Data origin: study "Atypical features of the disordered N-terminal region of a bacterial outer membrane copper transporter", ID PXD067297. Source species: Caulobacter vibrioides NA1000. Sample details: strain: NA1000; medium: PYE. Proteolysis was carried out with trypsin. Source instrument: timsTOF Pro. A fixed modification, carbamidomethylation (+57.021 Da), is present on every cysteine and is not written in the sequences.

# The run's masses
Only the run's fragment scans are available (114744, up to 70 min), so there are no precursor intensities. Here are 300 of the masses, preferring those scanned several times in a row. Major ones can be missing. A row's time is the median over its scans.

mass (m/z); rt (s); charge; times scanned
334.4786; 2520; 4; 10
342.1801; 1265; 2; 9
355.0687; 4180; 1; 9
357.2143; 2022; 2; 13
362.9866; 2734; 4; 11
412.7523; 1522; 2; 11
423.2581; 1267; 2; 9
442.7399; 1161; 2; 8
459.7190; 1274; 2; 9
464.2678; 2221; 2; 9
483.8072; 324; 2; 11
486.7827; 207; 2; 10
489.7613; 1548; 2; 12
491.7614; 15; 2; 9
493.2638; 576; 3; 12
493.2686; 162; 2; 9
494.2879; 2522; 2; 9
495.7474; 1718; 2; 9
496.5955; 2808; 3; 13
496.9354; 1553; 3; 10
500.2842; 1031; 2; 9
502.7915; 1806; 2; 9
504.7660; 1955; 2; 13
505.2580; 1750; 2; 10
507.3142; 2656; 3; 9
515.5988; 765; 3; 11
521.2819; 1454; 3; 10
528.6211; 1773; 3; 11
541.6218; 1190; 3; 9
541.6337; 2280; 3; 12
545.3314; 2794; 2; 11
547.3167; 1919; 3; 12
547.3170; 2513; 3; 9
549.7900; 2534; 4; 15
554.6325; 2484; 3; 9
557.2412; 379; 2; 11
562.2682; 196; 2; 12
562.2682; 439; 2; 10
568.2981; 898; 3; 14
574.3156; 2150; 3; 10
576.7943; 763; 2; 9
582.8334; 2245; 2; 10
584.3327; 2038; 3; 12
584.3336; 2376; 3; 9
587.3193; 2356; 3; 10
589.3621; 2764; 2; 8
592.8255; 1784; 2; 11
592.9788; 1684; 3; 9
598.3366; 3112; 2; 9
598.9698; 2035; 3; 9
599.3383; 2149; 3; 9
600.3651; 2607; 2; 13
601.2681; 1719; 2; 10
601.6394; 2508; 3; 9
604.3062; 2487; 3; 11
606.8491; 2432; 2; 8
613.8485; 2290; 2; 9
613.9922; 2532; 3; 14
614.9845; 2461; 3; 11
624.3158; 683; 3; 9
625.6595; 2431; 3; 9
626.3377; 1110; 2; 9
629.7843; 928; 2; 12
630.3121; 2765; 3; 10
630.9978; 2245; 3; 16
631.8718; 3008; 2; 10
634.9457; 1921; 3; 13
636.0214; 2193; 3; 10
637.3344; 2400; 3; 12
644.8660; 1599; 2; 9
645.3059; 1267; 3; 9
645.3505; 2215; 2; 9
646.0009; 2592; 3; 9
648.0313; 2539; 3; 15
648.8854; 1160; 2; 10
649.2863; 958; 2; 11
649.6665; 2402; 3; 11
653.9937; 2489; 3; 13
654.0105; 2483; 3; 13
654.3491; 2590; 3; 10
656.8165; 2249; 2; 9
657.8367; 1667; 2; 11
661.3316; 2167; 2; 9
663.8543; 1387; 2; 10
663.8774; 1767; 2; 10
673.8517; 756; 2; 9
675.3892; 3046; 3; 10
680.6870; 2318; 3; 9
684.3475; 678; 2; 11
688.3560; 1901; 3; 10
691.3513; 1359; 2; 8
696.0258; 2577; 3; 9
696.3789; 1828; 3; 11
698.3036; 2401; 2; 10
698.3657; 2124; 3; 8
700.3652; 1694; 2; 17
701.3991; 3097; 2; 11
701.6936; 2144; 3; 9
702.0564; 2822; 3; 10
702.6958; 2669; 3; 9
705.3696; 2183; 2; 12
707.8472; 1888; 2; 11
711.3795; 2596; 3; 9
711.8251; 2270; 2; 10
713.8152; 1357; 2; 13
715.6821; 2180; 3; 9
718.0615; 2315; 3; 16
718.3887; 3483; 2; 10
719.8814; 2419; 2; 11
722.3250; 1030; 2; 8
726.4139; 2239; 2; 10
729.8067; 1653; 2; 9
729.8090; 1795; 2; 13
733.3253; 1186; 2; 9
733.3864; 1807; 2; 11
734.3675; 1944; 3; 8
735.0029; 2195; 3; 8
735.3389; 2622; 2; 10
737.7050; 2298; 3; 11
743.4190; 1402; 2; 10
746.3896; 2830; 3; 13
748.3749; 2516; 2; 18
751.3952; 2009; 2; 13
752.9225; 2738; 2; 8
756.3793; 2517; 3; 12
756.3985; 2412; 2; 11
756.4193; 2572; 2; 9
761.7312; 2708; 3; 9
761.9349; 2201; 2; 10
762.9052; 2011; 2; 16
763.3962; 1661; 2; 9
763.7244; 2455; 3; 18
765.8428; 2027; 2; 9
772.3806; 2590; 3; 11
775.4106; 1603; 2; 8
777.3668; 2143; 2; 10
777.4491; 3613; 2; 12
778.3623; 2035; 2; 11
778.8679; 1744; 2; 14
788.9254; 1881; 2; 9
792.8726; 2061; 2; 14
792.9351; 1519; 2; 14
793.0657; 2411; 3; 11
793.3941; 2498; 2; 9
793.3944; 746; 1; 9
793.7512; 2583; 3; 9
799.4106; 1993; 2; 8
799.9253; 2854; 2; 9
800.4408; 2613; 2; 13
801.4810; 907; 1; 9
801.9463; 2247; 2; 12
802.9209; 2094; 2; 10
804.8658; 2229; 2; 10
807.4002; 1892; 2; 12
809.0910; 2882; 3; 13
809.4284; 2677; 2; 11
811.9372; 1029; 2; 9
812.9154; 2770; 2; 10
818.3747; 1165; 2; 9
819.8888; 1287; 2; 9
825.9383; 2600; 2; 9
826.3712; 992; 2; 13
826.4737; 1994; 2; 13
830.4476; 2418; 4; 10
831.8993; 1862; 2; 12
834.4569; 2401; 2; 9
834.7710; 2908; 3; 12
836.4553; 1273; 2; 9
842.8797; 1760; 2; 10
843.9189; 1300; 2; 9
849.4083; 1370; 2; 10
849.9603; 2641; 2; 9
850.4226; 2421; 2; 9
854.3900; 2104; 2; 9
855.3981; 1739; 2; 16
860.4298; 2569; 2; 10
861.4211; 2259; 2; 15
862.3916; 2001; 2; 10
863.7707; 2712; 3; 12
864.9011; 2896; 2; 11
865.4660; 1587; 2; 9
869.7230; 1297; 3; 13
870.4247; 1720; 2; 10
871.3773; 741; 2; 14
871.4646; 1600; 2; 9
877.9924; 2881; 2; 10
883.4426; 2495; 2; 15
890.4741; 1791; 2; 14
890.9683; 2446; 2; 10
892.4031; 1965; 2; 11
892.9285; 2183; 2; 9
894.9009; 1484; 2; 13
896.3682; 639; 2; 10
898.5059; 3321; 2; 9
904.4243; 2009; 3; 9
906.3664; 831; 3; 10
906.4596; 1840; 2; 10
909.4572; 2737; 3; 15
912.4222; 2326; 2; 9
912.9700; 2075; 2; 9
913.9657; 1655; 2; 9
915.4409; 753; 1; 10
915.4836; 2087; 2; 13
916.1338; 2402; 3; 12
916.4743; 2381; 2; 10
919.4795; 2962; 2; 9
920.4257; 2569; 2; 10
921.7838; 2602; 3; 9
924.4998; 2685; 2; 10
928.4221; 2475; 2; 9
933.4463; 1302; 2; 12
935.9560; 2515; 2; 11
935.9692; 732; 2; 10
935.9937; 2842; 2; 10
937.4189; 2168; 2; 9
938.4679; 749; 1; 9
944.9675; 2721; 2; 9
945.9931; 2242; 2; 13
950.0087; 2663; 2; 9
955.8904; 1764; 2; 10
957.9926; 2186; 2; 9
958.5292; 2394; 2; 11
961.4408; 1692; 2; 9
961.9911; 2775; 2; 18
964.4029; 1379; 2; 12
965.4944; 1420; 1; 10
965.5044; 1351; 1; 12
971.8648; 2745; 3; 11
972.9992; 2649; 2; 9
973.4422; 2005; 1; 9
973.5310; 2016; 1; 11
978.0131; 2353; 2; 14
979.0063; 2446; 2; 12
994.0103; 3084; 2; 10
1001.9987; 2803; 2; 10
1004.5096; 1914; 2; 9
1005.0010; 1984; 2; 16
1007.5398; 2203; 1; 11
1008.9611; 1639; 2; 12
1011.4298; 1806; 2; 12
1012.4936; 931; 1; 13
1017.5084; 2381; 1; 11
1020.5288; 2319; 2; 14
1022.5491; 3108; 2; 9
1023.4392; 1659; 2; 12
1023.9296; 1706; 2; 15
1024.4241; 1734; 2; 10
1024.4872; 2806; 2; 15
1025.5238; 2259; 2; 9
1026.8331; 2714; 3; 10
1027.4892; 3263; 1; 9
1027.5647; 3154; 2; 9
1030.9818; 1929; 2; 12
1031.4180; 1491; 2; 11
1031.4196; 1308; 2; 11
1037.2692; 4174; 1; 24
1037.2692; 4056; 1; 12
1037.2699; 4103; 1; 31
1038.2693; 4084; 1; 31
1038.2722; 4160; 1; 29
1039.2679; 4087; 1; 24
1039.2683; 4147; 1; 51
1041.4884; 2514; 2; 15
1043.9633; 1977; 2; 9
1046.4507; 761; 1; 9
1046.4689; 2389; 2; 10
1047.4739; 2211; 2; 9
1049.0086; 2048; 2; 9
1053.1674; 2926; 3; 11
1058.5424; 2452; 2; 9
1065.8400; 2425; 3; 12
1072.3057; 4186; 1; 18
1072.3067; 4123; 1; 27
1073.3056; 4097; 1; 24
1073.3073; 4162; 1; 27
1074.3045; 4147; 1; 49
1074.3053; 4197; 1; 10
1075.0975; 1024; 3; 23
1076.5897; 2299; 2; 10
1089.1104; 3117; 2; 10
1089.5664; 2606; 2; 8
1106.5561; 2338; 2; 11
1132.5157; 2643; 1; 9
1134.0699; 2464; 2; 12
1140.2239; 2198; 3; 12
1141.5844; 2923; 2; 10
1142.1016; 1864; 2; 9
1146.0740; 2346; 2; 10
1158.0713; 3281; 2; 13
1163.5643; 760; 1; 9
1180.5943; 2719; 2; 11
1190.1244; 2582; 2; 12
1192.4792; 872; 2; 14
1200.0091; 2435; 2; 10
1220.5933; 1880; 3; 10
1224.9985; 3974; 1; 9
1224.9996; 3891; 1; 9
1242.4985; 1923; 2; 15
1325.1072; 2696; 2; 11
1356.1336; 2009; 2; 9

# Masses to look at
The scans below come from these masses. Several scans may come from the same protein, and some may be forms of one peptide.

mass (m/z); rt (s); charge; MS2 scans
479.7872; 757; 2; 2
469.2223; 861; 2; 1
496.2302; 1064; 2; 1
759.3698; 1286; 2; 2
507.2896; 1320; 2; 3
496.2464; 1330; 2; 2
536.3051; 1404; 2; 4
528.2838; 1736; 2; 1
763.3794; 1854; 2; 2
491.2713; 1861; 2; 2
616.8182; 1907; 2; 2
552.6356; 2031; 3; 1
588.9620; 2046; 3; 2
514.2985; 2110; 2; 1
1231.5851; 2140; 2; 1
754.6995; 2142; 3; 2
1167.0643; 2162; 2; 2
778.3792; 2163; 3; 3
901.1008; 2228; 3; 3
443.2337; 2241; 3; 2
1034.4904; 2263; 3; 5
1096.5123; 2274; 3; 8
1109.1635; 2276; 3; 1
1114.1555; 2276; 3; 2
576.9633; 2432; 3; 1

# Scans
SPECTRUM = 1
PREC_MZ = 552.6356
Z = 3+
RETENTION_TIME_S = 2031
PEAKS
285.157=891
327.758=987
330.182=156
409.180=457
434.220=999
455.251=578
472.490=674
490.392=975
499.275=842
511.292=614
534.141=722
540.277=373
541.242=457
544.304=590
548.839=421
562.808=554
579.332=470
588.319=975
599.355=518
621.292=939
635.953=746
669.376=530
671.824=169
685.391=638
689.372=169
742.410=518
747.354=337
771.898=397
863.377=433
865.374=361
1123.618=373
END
Ranking:
  GKDAILSGPAGGVVGMAR (very likely, 90%)
Peak assignments: 434.220: y4; 669.376: y15-H2O++; 685.391: b7; 689.372: y7; 742.410: b8; 1123.618: b13

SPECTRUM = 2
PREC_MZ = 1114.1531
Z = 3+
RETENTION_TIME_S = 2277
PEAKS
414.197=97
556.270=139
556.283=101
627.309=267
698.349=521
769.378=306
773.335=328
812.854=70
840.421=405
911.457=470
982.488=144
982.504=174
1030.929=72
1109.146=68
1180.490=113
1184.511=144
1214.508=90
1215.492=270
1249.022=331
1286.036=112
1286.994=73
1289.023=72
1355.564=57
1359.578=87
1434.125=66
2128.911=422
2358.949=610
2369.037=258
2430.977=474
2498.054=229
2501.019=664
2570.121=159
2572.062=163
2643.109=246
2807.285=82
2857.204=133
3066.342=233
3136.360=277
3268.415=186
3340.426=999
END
Ranking:
  AAAAEAAAAAAAAPAVEEAPAEEAPAAEAPAEEAAEG with an iron(III) ion in place of three protons (+52.911 Da) (unlocalised) (toss-up, 40%)
  another sequence or form (toss-up, 60%)
Peak assignments: 414.197: b5; 556.270: b7; 627.309: b8; 698.349: b9; 769.378: b10; 773.335: y8; 840.421: b11; 911.457: b12; 982.488: b13; 2128.911: b24; 2358.949: y24; 2501.019: y26; 2572.062: y27; 2643.109: y28; 3136.360: b35; 3340.426: precursor

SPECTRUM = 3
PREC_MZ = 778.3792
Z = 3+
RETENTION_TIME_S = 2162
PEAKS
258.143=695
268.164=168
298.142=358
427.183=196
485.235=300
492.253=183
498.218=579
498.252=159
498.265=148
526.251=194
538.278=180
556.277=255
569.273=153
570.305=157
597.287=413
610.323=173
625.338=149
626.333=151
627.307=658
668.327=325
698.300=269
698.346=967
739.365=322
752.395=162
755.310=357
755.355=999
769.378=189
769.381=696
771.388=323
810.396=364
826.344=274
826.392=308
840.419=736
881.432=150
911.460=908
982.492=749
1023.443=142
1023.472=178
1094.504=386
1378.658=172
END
Ranking:
  AAAAEAAAAAAAAPAVEEAPAEEAPAA (very likely, 90%)
Peak assignments: 258.143: y3; 268.164: internal PAV; 427.183: internal EEAP; 485.235: b6; 498.218: internal PAEEA; 526.251: internal PAVEE; 556.277: b7; 597.287: internal PAVEEA; 627.307: b8; 698.346: b9; 755.355: y8; 769.381: b10; 826.392: y9; 840.419: b11; 911.460: b12; 982.492: b13

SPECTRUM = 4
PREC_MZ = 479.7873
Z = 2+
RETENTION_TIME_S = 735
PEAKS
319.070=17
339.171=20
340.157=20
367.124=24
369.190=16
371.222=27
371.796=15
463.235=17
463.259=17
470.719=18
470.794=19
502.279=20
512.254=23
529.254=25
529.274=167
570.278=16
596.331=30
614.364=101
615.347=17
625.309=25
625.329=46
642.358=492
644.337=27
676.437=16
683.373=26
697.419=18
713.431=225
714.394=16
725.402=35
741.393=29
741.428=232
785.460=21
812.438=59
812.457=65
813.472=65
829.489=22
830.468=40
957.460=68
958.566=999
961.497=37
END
Ranking:
  RAETALVAK (near certain, 98%)
Peak assignments: 529.274: b5; 614.364: a6; 625.329: b6-NH3; 642.358: b6; 713.431: a7; 741.428: b7; 812.457: b8; 958.566: precursor

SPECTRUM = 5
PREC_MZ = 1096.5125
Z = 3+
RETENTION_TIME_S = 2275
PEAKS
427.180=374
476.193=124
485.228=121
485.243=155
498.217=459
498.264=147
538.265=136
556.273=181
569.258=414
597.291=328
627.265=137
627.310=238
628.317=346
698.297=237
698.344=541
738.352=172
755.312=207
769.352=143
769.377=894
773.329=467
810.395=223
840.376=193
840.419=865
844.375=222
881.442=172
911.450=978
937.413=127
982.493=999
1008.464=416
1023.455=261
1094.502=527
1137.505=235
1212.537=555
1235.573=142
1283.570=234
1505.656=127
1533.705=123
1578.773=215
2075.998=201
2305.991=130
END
Against scan 3, the neutral mass is about 954.40 Da heavier. Shared peaks include that scan's b6, b7, b8, b9, b10, b11, b12 and b13. Moved by the same mass: that scan's y3 to 1212.537 (y13 here).
Ranking:
  AAAAEAAAAAAAAPAVEEAPAEEAPAAEAPAEEAAEG (very likely, 90%)
Peak assignments: 427.180: internal EEAP; 476.193: y5; 485.228: b6; 498.217: internal PAEEA; 538.265: b7-H2O; 556.273: b7; 569.258: internal PAEEAA; 627.310: b8; 698.344: b9; 755.312: y8-H2O; 769.377: b10; 773.329: y8; 840.419: b11; 844.375: y9; 911.450: b12; 982.493: b13; 1212.537: y13; 1283.570: y14; 1578.773: b19; 2075.998: b24; 2305.991: y24

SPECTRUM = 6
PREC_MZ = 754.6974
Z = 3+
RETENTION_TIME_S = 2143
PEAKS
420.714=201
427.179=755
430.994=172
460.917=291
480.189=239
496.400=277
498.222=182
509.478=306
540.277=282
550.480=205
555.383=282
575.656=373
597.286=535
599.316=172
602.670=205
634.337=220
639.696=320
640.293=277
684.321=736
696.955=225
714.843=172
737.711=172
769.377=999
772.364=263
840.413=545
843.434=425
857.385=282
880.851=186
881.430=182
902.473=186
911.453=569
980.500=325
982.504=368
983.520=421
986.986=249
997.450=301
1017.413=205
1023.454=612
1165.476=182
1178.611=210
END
Compared with scan 3, the neutral mass is about 71.05 Da lighter. The peaks in common include scan 3's b10, b11, b12 and b13. Moved by the same mass: scan 3's y8 to 684.321 (y7 here).
Ranking:
  AAAAEAAAAAAAAPAVEEAPAEEAPA (toss-up, 60%)
  another sequence or form (toss-up, 40%)
Peak assignments: 427.179: internal EEAP; 498.222: y5-H2O; 597.286: internal PAVEEA; 684.321: y7; 769.377: b10; 840.413: b11; 911.453: b12; 982.504: b13

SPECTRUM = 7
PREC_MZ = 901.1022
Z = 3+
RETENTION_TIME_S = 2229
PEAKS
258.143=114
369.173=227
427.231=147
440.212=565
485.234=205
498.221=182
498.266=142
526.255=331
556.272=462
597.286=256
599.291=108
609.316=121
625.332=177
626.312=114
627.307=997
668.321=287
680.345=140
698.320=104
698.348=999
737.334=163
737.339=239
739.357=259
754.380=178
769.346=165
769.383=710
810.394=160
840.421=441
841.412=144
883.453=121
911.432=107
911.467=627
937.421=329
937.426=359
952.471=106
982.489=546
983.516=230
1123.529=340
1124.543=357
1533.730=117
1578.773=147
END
Relative to scan 3, this peptide measures about 368.17 Da heavier. Shared peaks include that scan's b6, b7, b8, b9, b10, b11, b12 and b13. Moved by the same mass: scan 3's y3 to 626.312 (y7 here), y8 to 1123.529 (y12 here).
Ranking:
  AAAAEAAAAAAAAPAVEEAPAEEAPAAEAPA (very likely, 90%)
Peak assignments: 258.143: y3; 369.173: y4-H2O; 440.212: y5-H2O; 485.234: b6; 498.221: internal PAEEA; 556.272: b7; 597.286: internal PAVEEA; 626.312: y7; 627.307: b8; 680.345: b9-H2O; 698.348: b9; 769.383: b10; 840.421: b11; 911.467: b12; 937.426: y10-H2O; 982.489: b13; 1123.529: y12; 1578.773: b19

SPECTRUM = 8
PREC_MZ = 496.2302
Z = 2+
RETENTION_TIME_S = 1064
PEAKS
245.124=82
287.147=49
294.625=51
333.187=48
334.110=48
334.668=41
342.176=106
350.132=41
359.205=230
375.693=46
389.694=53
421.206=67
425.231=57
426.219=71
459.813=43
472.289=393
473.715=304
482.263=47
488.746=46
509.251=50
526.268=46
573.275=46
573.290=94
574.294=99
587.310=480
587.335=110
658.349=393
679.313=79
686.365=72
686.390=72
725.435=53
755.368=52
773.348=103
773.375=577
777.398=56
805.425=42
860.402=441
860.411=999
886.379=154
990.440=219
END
Ranking:
  MSDADLPSR (near certain, 99%)
Peak assignments: 245.124: y2-NH3; 334.110: b3; 342.176: y3-NH3; 359.205: y3; 472.289: y4; 587.310: y5; 658.349: y6; 755.368: y7-H2O; 773.375: y7; 860.411: y8

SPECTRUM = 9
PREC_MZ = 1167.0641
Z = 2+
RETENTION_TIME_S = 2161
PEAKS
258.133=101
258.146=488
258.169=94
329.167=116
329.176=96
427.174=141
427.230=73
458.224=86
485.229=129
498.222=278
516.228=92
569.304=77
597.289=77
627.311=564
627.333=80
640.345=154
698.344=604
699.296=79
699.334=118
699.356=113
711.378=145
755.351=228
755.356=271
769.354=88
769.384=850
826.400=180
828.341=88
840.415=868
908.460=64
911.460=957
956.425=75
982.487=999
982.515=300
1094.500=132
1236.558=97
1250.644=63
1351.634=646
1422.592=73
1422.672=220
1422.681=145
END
The same neutral mass as scan 3, in a different charge state and at about the same time. Shared peaks include that scan's b9, b10, b11, b12, b13, y3, y8 and y9.
Ranking:
  AAAAEAAAAAAAAPAVEEAPAEEAPAA (very likely, 90%)
Peak assignments: 258.146: y3; 329.176: y4; 458.224: y5; 485.229: b6; 498.222: internal PAEEA; 597.289: internal PAVEEA; 627.311: b8; 698.344: b9; 755.356: y8; 769.384: b10; 826.400: y9; 840.415: b11; 911.460: b12; 982.487: b13; 1236.558: y13-H2O; 1351.634: y14; 1422.672: y15

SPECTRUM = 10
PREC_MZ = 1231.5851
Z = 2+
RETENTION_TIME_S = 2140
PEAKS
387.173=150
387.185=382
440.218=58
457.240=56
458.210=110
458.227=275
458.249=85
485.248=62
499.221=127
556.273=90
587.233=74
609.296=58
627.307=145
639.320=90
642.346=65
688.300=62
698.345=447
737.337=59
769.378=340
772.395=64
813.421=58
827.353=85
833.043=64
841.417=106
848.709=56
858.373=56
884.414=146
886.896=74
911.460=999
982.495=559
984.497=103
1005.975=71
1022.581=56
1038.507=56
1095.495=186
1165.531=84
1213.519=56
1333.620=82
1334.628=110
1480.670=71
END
Compared with scan 3, the neutral mass is about 129.04 Da heavier. Recurring here: that scan's b7, b8, b9, b10, b12 and b13. Moved by the same mass: scan 3's y3 to 387.185 (y4 here).
Ranking:
  AAAAEAAAAAAAAPAVEEAPAEEAPAAE (very likely, 90%)
Peak assignments: 387.185: y4; 440.218: y5-H2O; 458.227: y5; 556.273: b7; 609.296: b8-H2O; 627.307: b8; 698.345: b9; 769.378: b10; 911.460: b12; 982.495: b13; 1213.519: y12; 1480.670: y15

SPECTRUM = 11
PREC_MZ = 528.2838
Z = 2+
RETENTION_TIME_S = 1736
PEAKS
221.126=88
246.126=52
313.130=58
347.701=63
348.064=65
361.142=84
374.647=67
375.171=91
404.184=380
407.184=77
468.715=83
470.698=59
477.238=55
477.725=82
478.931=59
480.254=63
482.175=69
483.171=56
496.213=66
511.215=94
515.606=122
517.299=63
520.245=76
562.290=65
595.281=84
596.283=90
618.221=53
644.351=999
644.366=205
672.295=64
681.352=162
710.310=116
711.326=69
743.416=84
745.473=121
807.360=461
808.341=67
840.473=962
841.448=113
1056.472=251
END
Ranking:
  TGGPVEPSRR (long shot, 30%)
  another sequence or form (likely, 70%)
Peak assignments: 644.351: y5; 743.416: y6; 840.473: y7

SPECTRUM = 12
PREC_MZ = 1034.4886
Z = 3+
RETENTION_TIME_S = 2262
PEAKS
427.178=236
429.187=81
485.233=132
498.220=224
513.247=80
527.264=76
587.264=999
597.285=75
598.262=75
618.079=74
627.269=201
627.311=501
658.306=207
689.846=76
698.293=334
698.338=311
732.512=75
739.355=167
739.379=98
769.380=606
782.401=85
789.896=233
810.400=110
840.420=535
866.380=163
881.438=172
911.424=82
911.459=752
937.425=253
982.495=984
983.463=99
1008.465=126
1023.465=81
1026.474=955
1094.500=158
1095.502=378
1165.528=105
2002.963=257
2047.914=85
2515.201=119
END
Relative to scan 5, the neutral mass is about 186.07 Da lighter. Recurring here: scan 5's b6, b8, b9, b10, b11, b12 and b13. Shifted by that mass: scan 5's y8 to 587.264 (y6 here), y9 to 658.306 (y7 here), y13 to 1026.474 (y11 here).
Ranking:
  AAAAEAAAAAAAAPAVEEAPAEEAPAAEAPAEEAA (very likely, 90%)
Peak assignments: 485.233: b6; 498.220: internal PAEEA; 587.264: y6; 597.285: internal PAVEEA; 627.311: b8; 658.306: y7; 698.338: b9; 769.380: b10; 840.420: b11; 911.424: y10-H2O; 911.459: b12; 982.495: b13; 1008.465: y11-H2O; 1026.474: y11; 2515.201: b29

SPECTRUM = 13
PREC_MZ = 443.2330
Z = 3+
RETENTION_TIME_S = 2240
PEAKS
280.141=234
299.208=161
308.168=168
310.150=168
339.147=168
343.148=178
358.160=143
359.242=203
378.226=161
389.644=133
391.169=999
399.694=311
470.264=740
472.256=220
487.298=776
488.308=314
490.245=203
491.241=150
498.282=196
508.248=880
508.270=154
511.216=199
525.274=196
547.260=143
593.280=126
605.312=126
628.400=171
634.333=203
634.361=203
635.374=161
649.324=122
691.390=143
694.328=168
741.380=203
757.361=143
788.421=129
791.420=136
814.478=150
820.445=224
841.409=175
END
Ranking:
  EAHAVWFQALR (very likely, 90%)
Peak assignments: 280.141: internal AHA; 310.150: a3; 359.242: y3; 391.169: b4-H2O; 470.264: y4-NH3; 487.298: y4; 490.245: b5-H2O; 508.248: b5; 634.361: y5; 694.328: b6; 820.445: y6; 841.409: b7

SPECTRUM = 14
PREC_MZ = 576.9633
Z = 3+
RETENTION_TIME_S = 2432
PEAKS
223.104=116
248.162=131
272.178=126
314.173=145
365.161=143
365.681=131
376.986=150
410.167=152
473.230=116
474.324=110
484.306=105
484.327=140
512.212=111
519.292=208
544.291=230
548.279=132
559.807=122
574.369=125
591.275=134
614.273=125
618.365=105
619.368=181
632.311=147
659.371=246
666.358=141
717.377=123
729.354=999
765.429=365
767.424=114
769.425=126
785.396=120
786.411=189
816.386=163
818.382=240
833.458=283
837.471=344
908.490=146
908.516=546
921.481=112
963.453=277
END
Ranking:
  VPPAPGVFFSPAQEER selected as M+1 (very likely, 90%)
Peak assignments: 473.230: y8-H2O++; 519.292: b6; 618.365: b7; 619.368: b7 M+1; 632.311: y5; 729.354: y6; 765.429: b8; 816.386: y7; 963.453: y8

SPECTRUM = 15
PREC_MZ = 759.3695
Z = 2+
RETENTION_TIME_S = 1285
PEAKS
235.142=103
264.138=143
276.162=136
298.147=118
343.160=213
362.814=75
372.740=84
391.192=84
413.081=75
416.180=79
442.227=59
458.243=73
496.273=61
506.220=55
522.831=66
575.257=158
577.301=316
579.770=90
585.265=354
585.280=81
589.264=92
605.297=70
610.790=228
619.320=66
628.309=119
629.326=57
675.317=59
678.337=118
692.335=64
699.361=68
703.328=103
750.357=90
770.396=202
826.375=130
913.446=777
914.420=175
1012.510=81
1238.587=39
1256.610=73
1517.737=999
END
Ranking:
  YVDQVSGALGHDTR (near certain, 99%)
Peak assignments: 235.142: a2; 276.162: y2; 343.160: internal VDQ; 391.192: y3; 442.227: internal VDQV; 506.220: b4; 577.301: a5; 585.280: y5; 605.297: b5; 628.309: y12++; 692.335: b6; 750.357: precursor-H2O++; 913.446: y9; 1012.510: y10; 1238.587: y12-NH3; 1517.737: precursor

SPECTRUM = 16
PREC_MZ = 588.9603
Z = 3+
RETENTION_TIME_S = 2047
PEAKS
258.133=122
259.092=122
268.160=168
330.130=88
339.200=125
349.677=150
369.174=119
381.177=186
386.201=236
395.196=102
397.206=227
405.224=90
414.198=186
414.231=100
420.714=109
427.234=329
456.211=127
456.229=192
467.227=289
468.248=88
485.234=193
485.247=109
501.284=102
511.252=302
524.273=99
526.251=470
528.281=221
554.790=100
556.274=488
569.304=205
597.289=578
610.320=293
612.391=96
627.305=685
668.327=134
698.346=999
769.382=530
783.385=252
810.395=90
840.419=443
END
Against scan 9, this peptide measures about 568.25 Da lighter. Recurring here: that scan's b6, b8, b9, b10 and b11. Moved by the same mass: scan 9's y14 to 783.385 (y8 here).
Ranking:
  AAAAEAAAAAAAAPAVEEAPA (very likely, 90%)
Peak assignments: 259.092: internal EE; 330.130: internal EEA; 339.200: internal APAV; 369.174: y4-H2O; 386.201: a5; 397.206: internal PAVE; 414.198: b5; 467.227: b6-H2O; 485.234: b6; 526.251: internal PAVEE; 556.274: b7; 597.289: y6-H2O; 627.305: b8; 668.327: y7-H2O; 698.346: b9; 769.382: b10; 783.385: y8; 840.419: b11

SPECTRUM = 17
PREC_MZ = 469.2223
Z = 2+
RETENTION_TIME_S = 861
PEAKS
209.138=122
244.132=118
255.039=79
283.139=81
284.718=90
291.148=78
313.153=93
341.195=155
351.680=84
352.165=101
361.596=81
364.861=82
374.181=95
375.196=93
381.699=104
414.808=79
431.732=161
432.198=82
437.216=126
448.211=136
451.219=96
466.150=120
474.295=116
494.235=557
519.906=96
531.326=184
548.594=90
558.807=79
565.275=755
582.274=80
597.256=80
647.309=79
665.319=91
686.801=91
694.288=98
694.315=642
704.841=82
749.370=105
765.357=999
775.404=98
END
Ranking:
  TAAEAGFDR (near certain, 99%)
Peak assignments: 244.132: b3; 283.139: y5++; 374.181: y7-H2O++; 437.216: y3; 494.235: y4; 565.275: y5; 694.315: y6; 765.357: y7

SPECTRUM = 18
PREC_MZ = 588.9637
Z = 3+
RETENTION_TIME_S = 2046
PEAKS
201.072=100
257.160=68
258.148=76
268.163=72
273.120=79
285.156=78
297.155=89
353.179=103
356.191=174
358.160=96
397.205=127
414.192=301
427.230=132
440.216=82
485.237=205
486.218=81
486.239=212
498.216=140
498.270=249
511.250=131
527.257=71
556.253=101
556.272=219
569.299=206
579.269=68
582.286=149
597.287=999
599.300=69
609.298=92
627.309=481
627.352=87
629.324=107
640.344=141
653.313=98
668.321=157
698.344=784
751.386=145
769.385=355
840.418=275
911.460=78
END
The same precursor as scan 16 and at about the same time. The peaks in common include scan 16's b5, b6, b7, b8, b9, b10 and b11.
Ranking:
  AAAAEAAAAAAAAPAVEEAPA (near certain, 99%)
Peak assignments: 257.160: a4; 258.148: y3; 268.163: internal PAV; 285.156: b4; 358.160: internal VEE; 397.205: internal PAVE; 414.192: b5; 485.237: b6; 498.216: y5-H2O; 556.272: b7; 597.287: y6-H2O; 609.298: b8-H2O; 627.309: b8; 668.321: y7-H2O; 698.344: b9; 769.385: b10; 840.418: b11; 911.460: b12

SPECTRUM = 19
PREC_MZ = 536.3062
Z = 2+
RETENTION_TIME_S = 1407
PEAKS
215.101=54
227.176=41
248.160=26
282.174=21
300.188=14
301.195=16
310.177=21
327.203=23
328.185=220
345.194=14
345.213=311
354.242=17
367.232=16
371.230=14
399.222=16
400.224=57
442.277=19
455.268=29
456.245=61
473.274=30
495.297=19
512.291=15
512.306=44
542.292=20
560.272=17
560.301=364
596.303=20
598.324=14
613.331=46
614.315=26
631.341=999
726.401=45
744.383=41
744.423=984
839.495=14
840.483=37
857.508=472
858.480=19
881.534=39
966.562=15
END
Ranking:
  DVILASQPTK (near certain, 99%)
Peak assignments: 215.101: b2; 227.176: internal IL; 248.160: y2; 300.188: a3; 310.177: b3-H2O; 327.203: y3-H2O; 328.185: b3; 345.213: y3; 456.245: y4-NH3; 473.274: y4; 512.306: b5; 542.292: y5-H2O; 560.301: y5; 613.331: y6-H2O; 614.315: y6-NH3; 631.341: y6; 744.423: y7; 839.495: y8-H2O; 840.483: y8-NH3; 857.508: y8

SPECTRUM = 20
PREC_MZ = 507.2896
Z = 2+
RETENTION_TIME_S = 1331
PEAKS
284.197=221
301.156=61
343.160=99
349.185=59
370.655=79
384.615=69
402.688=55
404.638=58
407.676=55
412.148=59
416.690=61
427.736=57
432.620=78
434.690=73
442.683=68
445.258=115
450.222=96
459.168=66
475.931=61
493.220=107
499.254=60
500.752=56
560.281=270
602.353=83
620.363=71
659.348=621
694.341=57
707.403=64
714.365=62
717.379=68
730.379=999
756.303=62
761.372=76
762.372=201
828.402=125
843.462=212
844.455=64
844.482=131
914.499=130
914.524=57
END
Ranking:
  VAIAVDQAAR (near certain, 99%)
Peak assignments: 284.197: b3; 343.160: internal VDQ; 445.258: y4; 560.281: y5; 659.348: y6; 730.379: y7; 843.462: y8; 914.499: y9

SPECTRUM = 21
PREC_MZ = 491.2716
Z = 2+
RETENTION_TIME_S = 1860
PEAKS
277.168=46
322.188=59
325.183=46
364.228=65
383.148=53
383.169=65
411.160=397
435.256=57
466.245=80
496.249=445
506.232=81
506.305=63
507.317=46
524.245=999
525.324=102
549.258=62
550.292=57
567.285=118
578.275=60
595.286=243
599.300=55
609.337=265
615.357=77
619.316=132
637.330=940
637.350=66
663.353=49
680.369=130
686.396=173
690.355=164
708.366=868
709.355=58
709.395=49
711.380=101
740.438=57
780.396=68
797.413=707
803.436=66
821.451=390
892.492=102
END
Ranking:
  ALSDAHLIAA (very likely, 95%)
Peak assignments: 322.188: internal AHL; 411.160: internal SDAH; 567.285: a6; 595.286: b6; 680.369: a7; 690.355: b7-H2O; 708.366: b7; 797.413: y8; 803.436: b8-H2O; 821.451: b8; 892.492: b9

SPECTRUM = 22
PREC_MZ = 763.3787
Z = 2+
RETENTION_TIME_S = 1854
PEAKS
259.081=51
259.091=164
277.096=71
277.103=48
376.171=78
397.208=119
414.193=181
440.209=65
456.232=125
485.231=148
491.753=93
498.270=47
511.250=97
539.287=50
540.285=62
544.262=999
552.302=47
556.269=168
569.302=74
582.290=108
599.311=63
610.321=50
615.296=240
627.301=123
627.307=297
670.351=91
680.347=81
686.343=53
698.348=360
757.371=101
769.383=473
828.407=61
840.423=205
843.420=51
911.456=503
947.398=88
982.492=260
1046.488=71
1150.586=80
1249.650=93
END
Relative to scan 16, the neutral mass is about 239.12 Da lighter. Recurring here: that scan's b5, b6, b7, b8, b9, b10 and b11. Moved by the same mass: scan 16's y8 to 544.262 (y5 here).
Ranking:
  AAAAEAAAAAAAAPAVEE (near certain, 99%)
Peak assignments: 259.091: y2-H2O; 277.103: y2; 376.171: y3; 397.208: internal PAVE; 414.193: b5; 485.231: b6; 544.262: y5; 556.269: b7; 599.311: a8; 615.296: y6; 627.307: b8; 670.351: a9; 686.343: y7; 698.348: b9; 757.371: y8; 769.383: b10; 828.407: y9; 840.423: b11; 911.456: b12; 982.492: b13; 1150.586: b15; 1249.650: b16

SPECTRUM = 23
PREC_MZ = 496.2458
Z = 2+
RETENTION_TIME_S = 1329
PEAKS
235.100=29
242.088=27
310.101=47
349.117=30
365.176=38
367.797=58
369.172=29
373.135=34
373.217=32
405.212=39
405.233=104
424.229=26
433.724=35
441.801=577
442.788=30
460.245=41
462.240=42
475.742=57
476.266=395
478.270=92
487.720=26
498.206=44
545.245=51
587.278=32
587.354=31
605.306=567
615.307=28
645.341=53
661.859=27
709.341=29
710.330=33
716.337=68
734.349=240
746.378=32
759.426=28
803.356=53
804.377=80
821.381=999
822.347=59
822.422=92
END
Ranking:
  GISEEAVMR (near certain, 99%)
Peak assignments: 369.172: b4-H2O; 405.233: y3; 476.266: y4; 587.278: b6; 605.306: y5; 716.337: y6-H2O; 734.349: y6; 821.381: y7

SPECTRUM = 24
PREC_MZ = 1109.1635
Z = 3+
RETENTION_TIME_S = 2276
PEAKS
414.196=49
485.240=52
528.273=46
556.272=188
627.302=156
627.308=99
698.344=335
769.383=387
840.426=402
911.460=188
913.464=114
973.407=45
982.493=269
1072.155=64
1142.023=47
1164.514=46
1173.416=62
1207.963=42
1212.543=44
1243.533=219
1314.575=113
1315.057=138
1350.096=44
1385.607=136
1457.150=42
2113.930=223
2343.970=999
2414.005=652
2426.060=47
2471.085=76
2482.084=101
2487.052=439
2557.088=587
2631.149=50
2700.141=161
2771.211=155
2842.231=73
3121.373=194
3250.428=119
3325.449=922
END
Ranking:
  AAAAEAAAAAAAAPAVEEAPAEEAPAAEAPAEEAAEG plus a potassium ion in place of a proton (+37.956 Da), site not determined (toss-up, 40%)
  another sequence or form (toss-up, 60%)
Peak assignments: 414.196: b5; 485.240: b6; 528.273: a7; 556.272: b7; 627.308: b8; 698.344: b9; 769.383: b10; 840.426: b11; 911.460: b12; 973.407: y10; 982.493: b13; 1212.543: y13; 2113.930: b24; 2343.970: y24; 2482.084: b28; 2557.088: y27; 3121.373: b35; 3250.428: b36; 3325.449: precursor

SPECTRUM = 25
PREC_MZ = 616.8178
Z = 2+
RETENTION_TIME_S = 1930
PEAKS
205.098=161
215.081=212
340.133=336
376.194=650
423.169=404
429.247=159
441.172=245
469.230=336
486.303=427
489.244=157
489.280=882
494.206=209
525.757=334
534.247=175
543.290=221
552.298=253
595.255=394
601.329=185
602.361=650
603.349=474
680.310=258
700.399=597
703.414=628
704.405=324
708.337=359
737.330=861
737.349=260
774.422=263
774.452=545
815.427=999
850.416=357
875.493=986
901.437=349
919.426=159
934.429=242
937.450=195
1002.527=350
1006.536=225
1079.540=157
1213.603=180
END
Ranking:
  EPMTATLLSNR (near certain, 99%)
Peak assignments: 340.133: b3-H2O; 376.194: y3; 429.247: y8-H2O++; 441.172: b4-H2O; 489.280: y4; 543.290: y10-H2O++; 552.298: y10++; 602.361: y5; 703.414: y6; 774.452: y7; 875.493: y8; 1006.536: y9

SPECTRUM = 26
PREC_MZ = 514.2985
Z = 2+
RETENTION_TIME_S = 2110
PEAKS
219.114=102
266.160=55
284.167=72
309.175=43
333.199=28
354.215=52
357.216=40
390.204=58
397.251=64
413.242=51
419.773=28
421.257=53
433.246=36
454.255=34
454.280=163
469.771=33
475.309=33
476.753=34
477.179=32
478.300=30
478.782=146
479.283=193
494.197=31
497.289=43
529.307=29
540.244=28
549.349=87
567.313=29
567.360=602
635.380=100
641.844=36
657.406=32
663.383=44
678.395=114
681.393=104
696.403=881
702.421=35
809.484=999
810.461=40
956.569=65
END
Ranking:
  AFLELGLHK (near certain, 99%)
Peak assignments: 219.114: b2; 266.160: y2-H2O; 284.167: y2; 390.204: internal FLE; 397.251: y3; 413.242: internal LELG; 421.257: internal LGLH; 454.280: y4; 469.771: y8-H2O++; 478.782: y8++; 567.360: y5; 678.395: y6-H2O; 696.403: y6; 809.484: y7; 956.569: y8

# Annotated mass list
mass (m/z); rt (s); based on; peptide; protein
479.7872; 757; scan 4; RAETALVAK; DNA integration/recombination/inversion protein (A0A0H3CF19)
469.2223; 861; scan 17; TAAEAGFDR; N-methylhydantoinase HyuB (A0A0H3C9T9)
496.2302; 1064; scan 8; MSDADLPSR; Acetyltransferase (A0A0H3C9M8)
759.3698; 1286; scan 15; YVDQVSGALGHDTR; N-methylhydantoinase HyuB (A0A0H3C9T9)
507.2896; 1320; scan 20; VAIAVDQAAR; N-methylhydantoinase HyuB (A0A0H3C9T9)
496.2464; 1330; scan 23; GISEEAVMR; D-xylose 1-dehydrogenase (A0A0H3CDF4)
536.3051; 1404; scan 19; DVILASQPTK; D-xylose 1-dehydrogenase (A0A0H3CDF4)
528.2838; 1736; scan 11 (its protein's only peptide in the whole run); TGGPVEPSRR (only a guess); beta-glucosidase (A0A258CSP9), if the peptide is right (rests on one peptide)
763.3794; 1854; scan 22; AAAAEAAAAAAAAPAVEE; rpsP
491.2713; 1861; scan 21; ALSDAHLIAA; Acetyltransferase (A0A0H3C9M8)
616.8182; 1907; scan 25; EPMTATLLSNR; N-methylhydantoinase HyuB (A0A0H3C9T9)
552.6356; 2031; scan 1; GKDAILSGPAGGVVGMAR; N-methylhydantoinase HyuB (A0A0H3C9T9)
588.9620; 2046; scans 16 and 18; AAAAEAAAAAAAAPAVEEAPA; rpsP
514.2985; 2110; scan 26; AFLELGLHK; Acetyltransferase (A0A0H3C9M8)
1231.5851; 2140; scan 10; AAAAEAAAAAAAAPAVEEAPAEEAPAAE; rpsP
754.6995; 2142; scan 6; AAAAEAAAAAAAAPAVEEAPAEEAPA (uncertain); rpsP, if the peptide is right
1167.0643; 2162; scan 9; AAAAEAAAAAAAAPAVEEAPAEEAPAA; rpsP
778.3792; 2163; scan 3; AAAAEAAAAAAAAPAVEEAPAEEAPAA; rpsP
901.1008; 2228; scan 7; AAAAEAAAAAAAAPAVEEAPAEEAPAAEAPA; rpsP
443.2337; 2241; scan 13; EAHAVWFQALR; Acetyltransferase (A0A0H3C9M8)
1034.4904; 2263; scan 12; AAAAEAAAAAAAAPAVEEAPAEEAPAAEAPAEEAA; rpsP
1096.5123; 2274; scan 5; AAAAEAAAAAAAAPAVEEAPAEEAPAAEAPAEEAAEG; rpsP
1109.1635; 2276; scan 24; AAAAEAAAAAAAAPAVEEAPAEEAPAAEAPAEEAAEG + a potassium ion in place of a proton (+37.956 Da) (site open) (only a guess); rpsP, if the peptide is right
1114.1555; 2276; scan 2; AAAAEAAAAAAAAPAVEEAPAEEAPAAEAPAEEAAEG, carrying an iron(III) ion in place of three protons (+52.911 Da) at an undetermined site (only a guess); rpsP, if the peptide is right
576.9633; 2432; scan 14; VPPAPGVFFSPAQEER selected as M+1; DNA integration/recombination/inversion protein (A0A0H3CF19)

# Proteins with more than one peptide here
- Scans 1, 15, 17, 20 and 25: 5 peptides of N-methylhydantoinase HyuB (CCNA_02454, A0A0H3C9T9). These scans cover residues 216-229, 247-273, 934-943 and 1124-1134 of its 1192 residues.
- Scans 3, 5, 7, 9, 10, 12, 16, 18 and 22: 7 peptides of Small ribosomal subunit protein bS16 (rpsP, B8GVS9). These scans cover residues 129-165 of its 165 residues. Scans 2, 6 and 24 may belong here too.
- Scans 4 and 14: 2 peptides of DNA integration/recombination/inversion protein (CCNA_03481, A0A0H3CF19). These scans cover residues 9-24 and 124-132 of its 150 residues.
- Scans 8, 13, 21 and 26: 4 peptides of Acetyltransferase (CCNA_01531, A0A0H3C9M8). These scans cover residues 28-47, 107-115 and 175-184 of its 184 residues.
- Scans 19 and 23: 2 peptides of D-xylose 1-dehydrogenase (CCNA_03495, A0A0H3CDF4). These scans cover residues 210-228 of its 265 residues.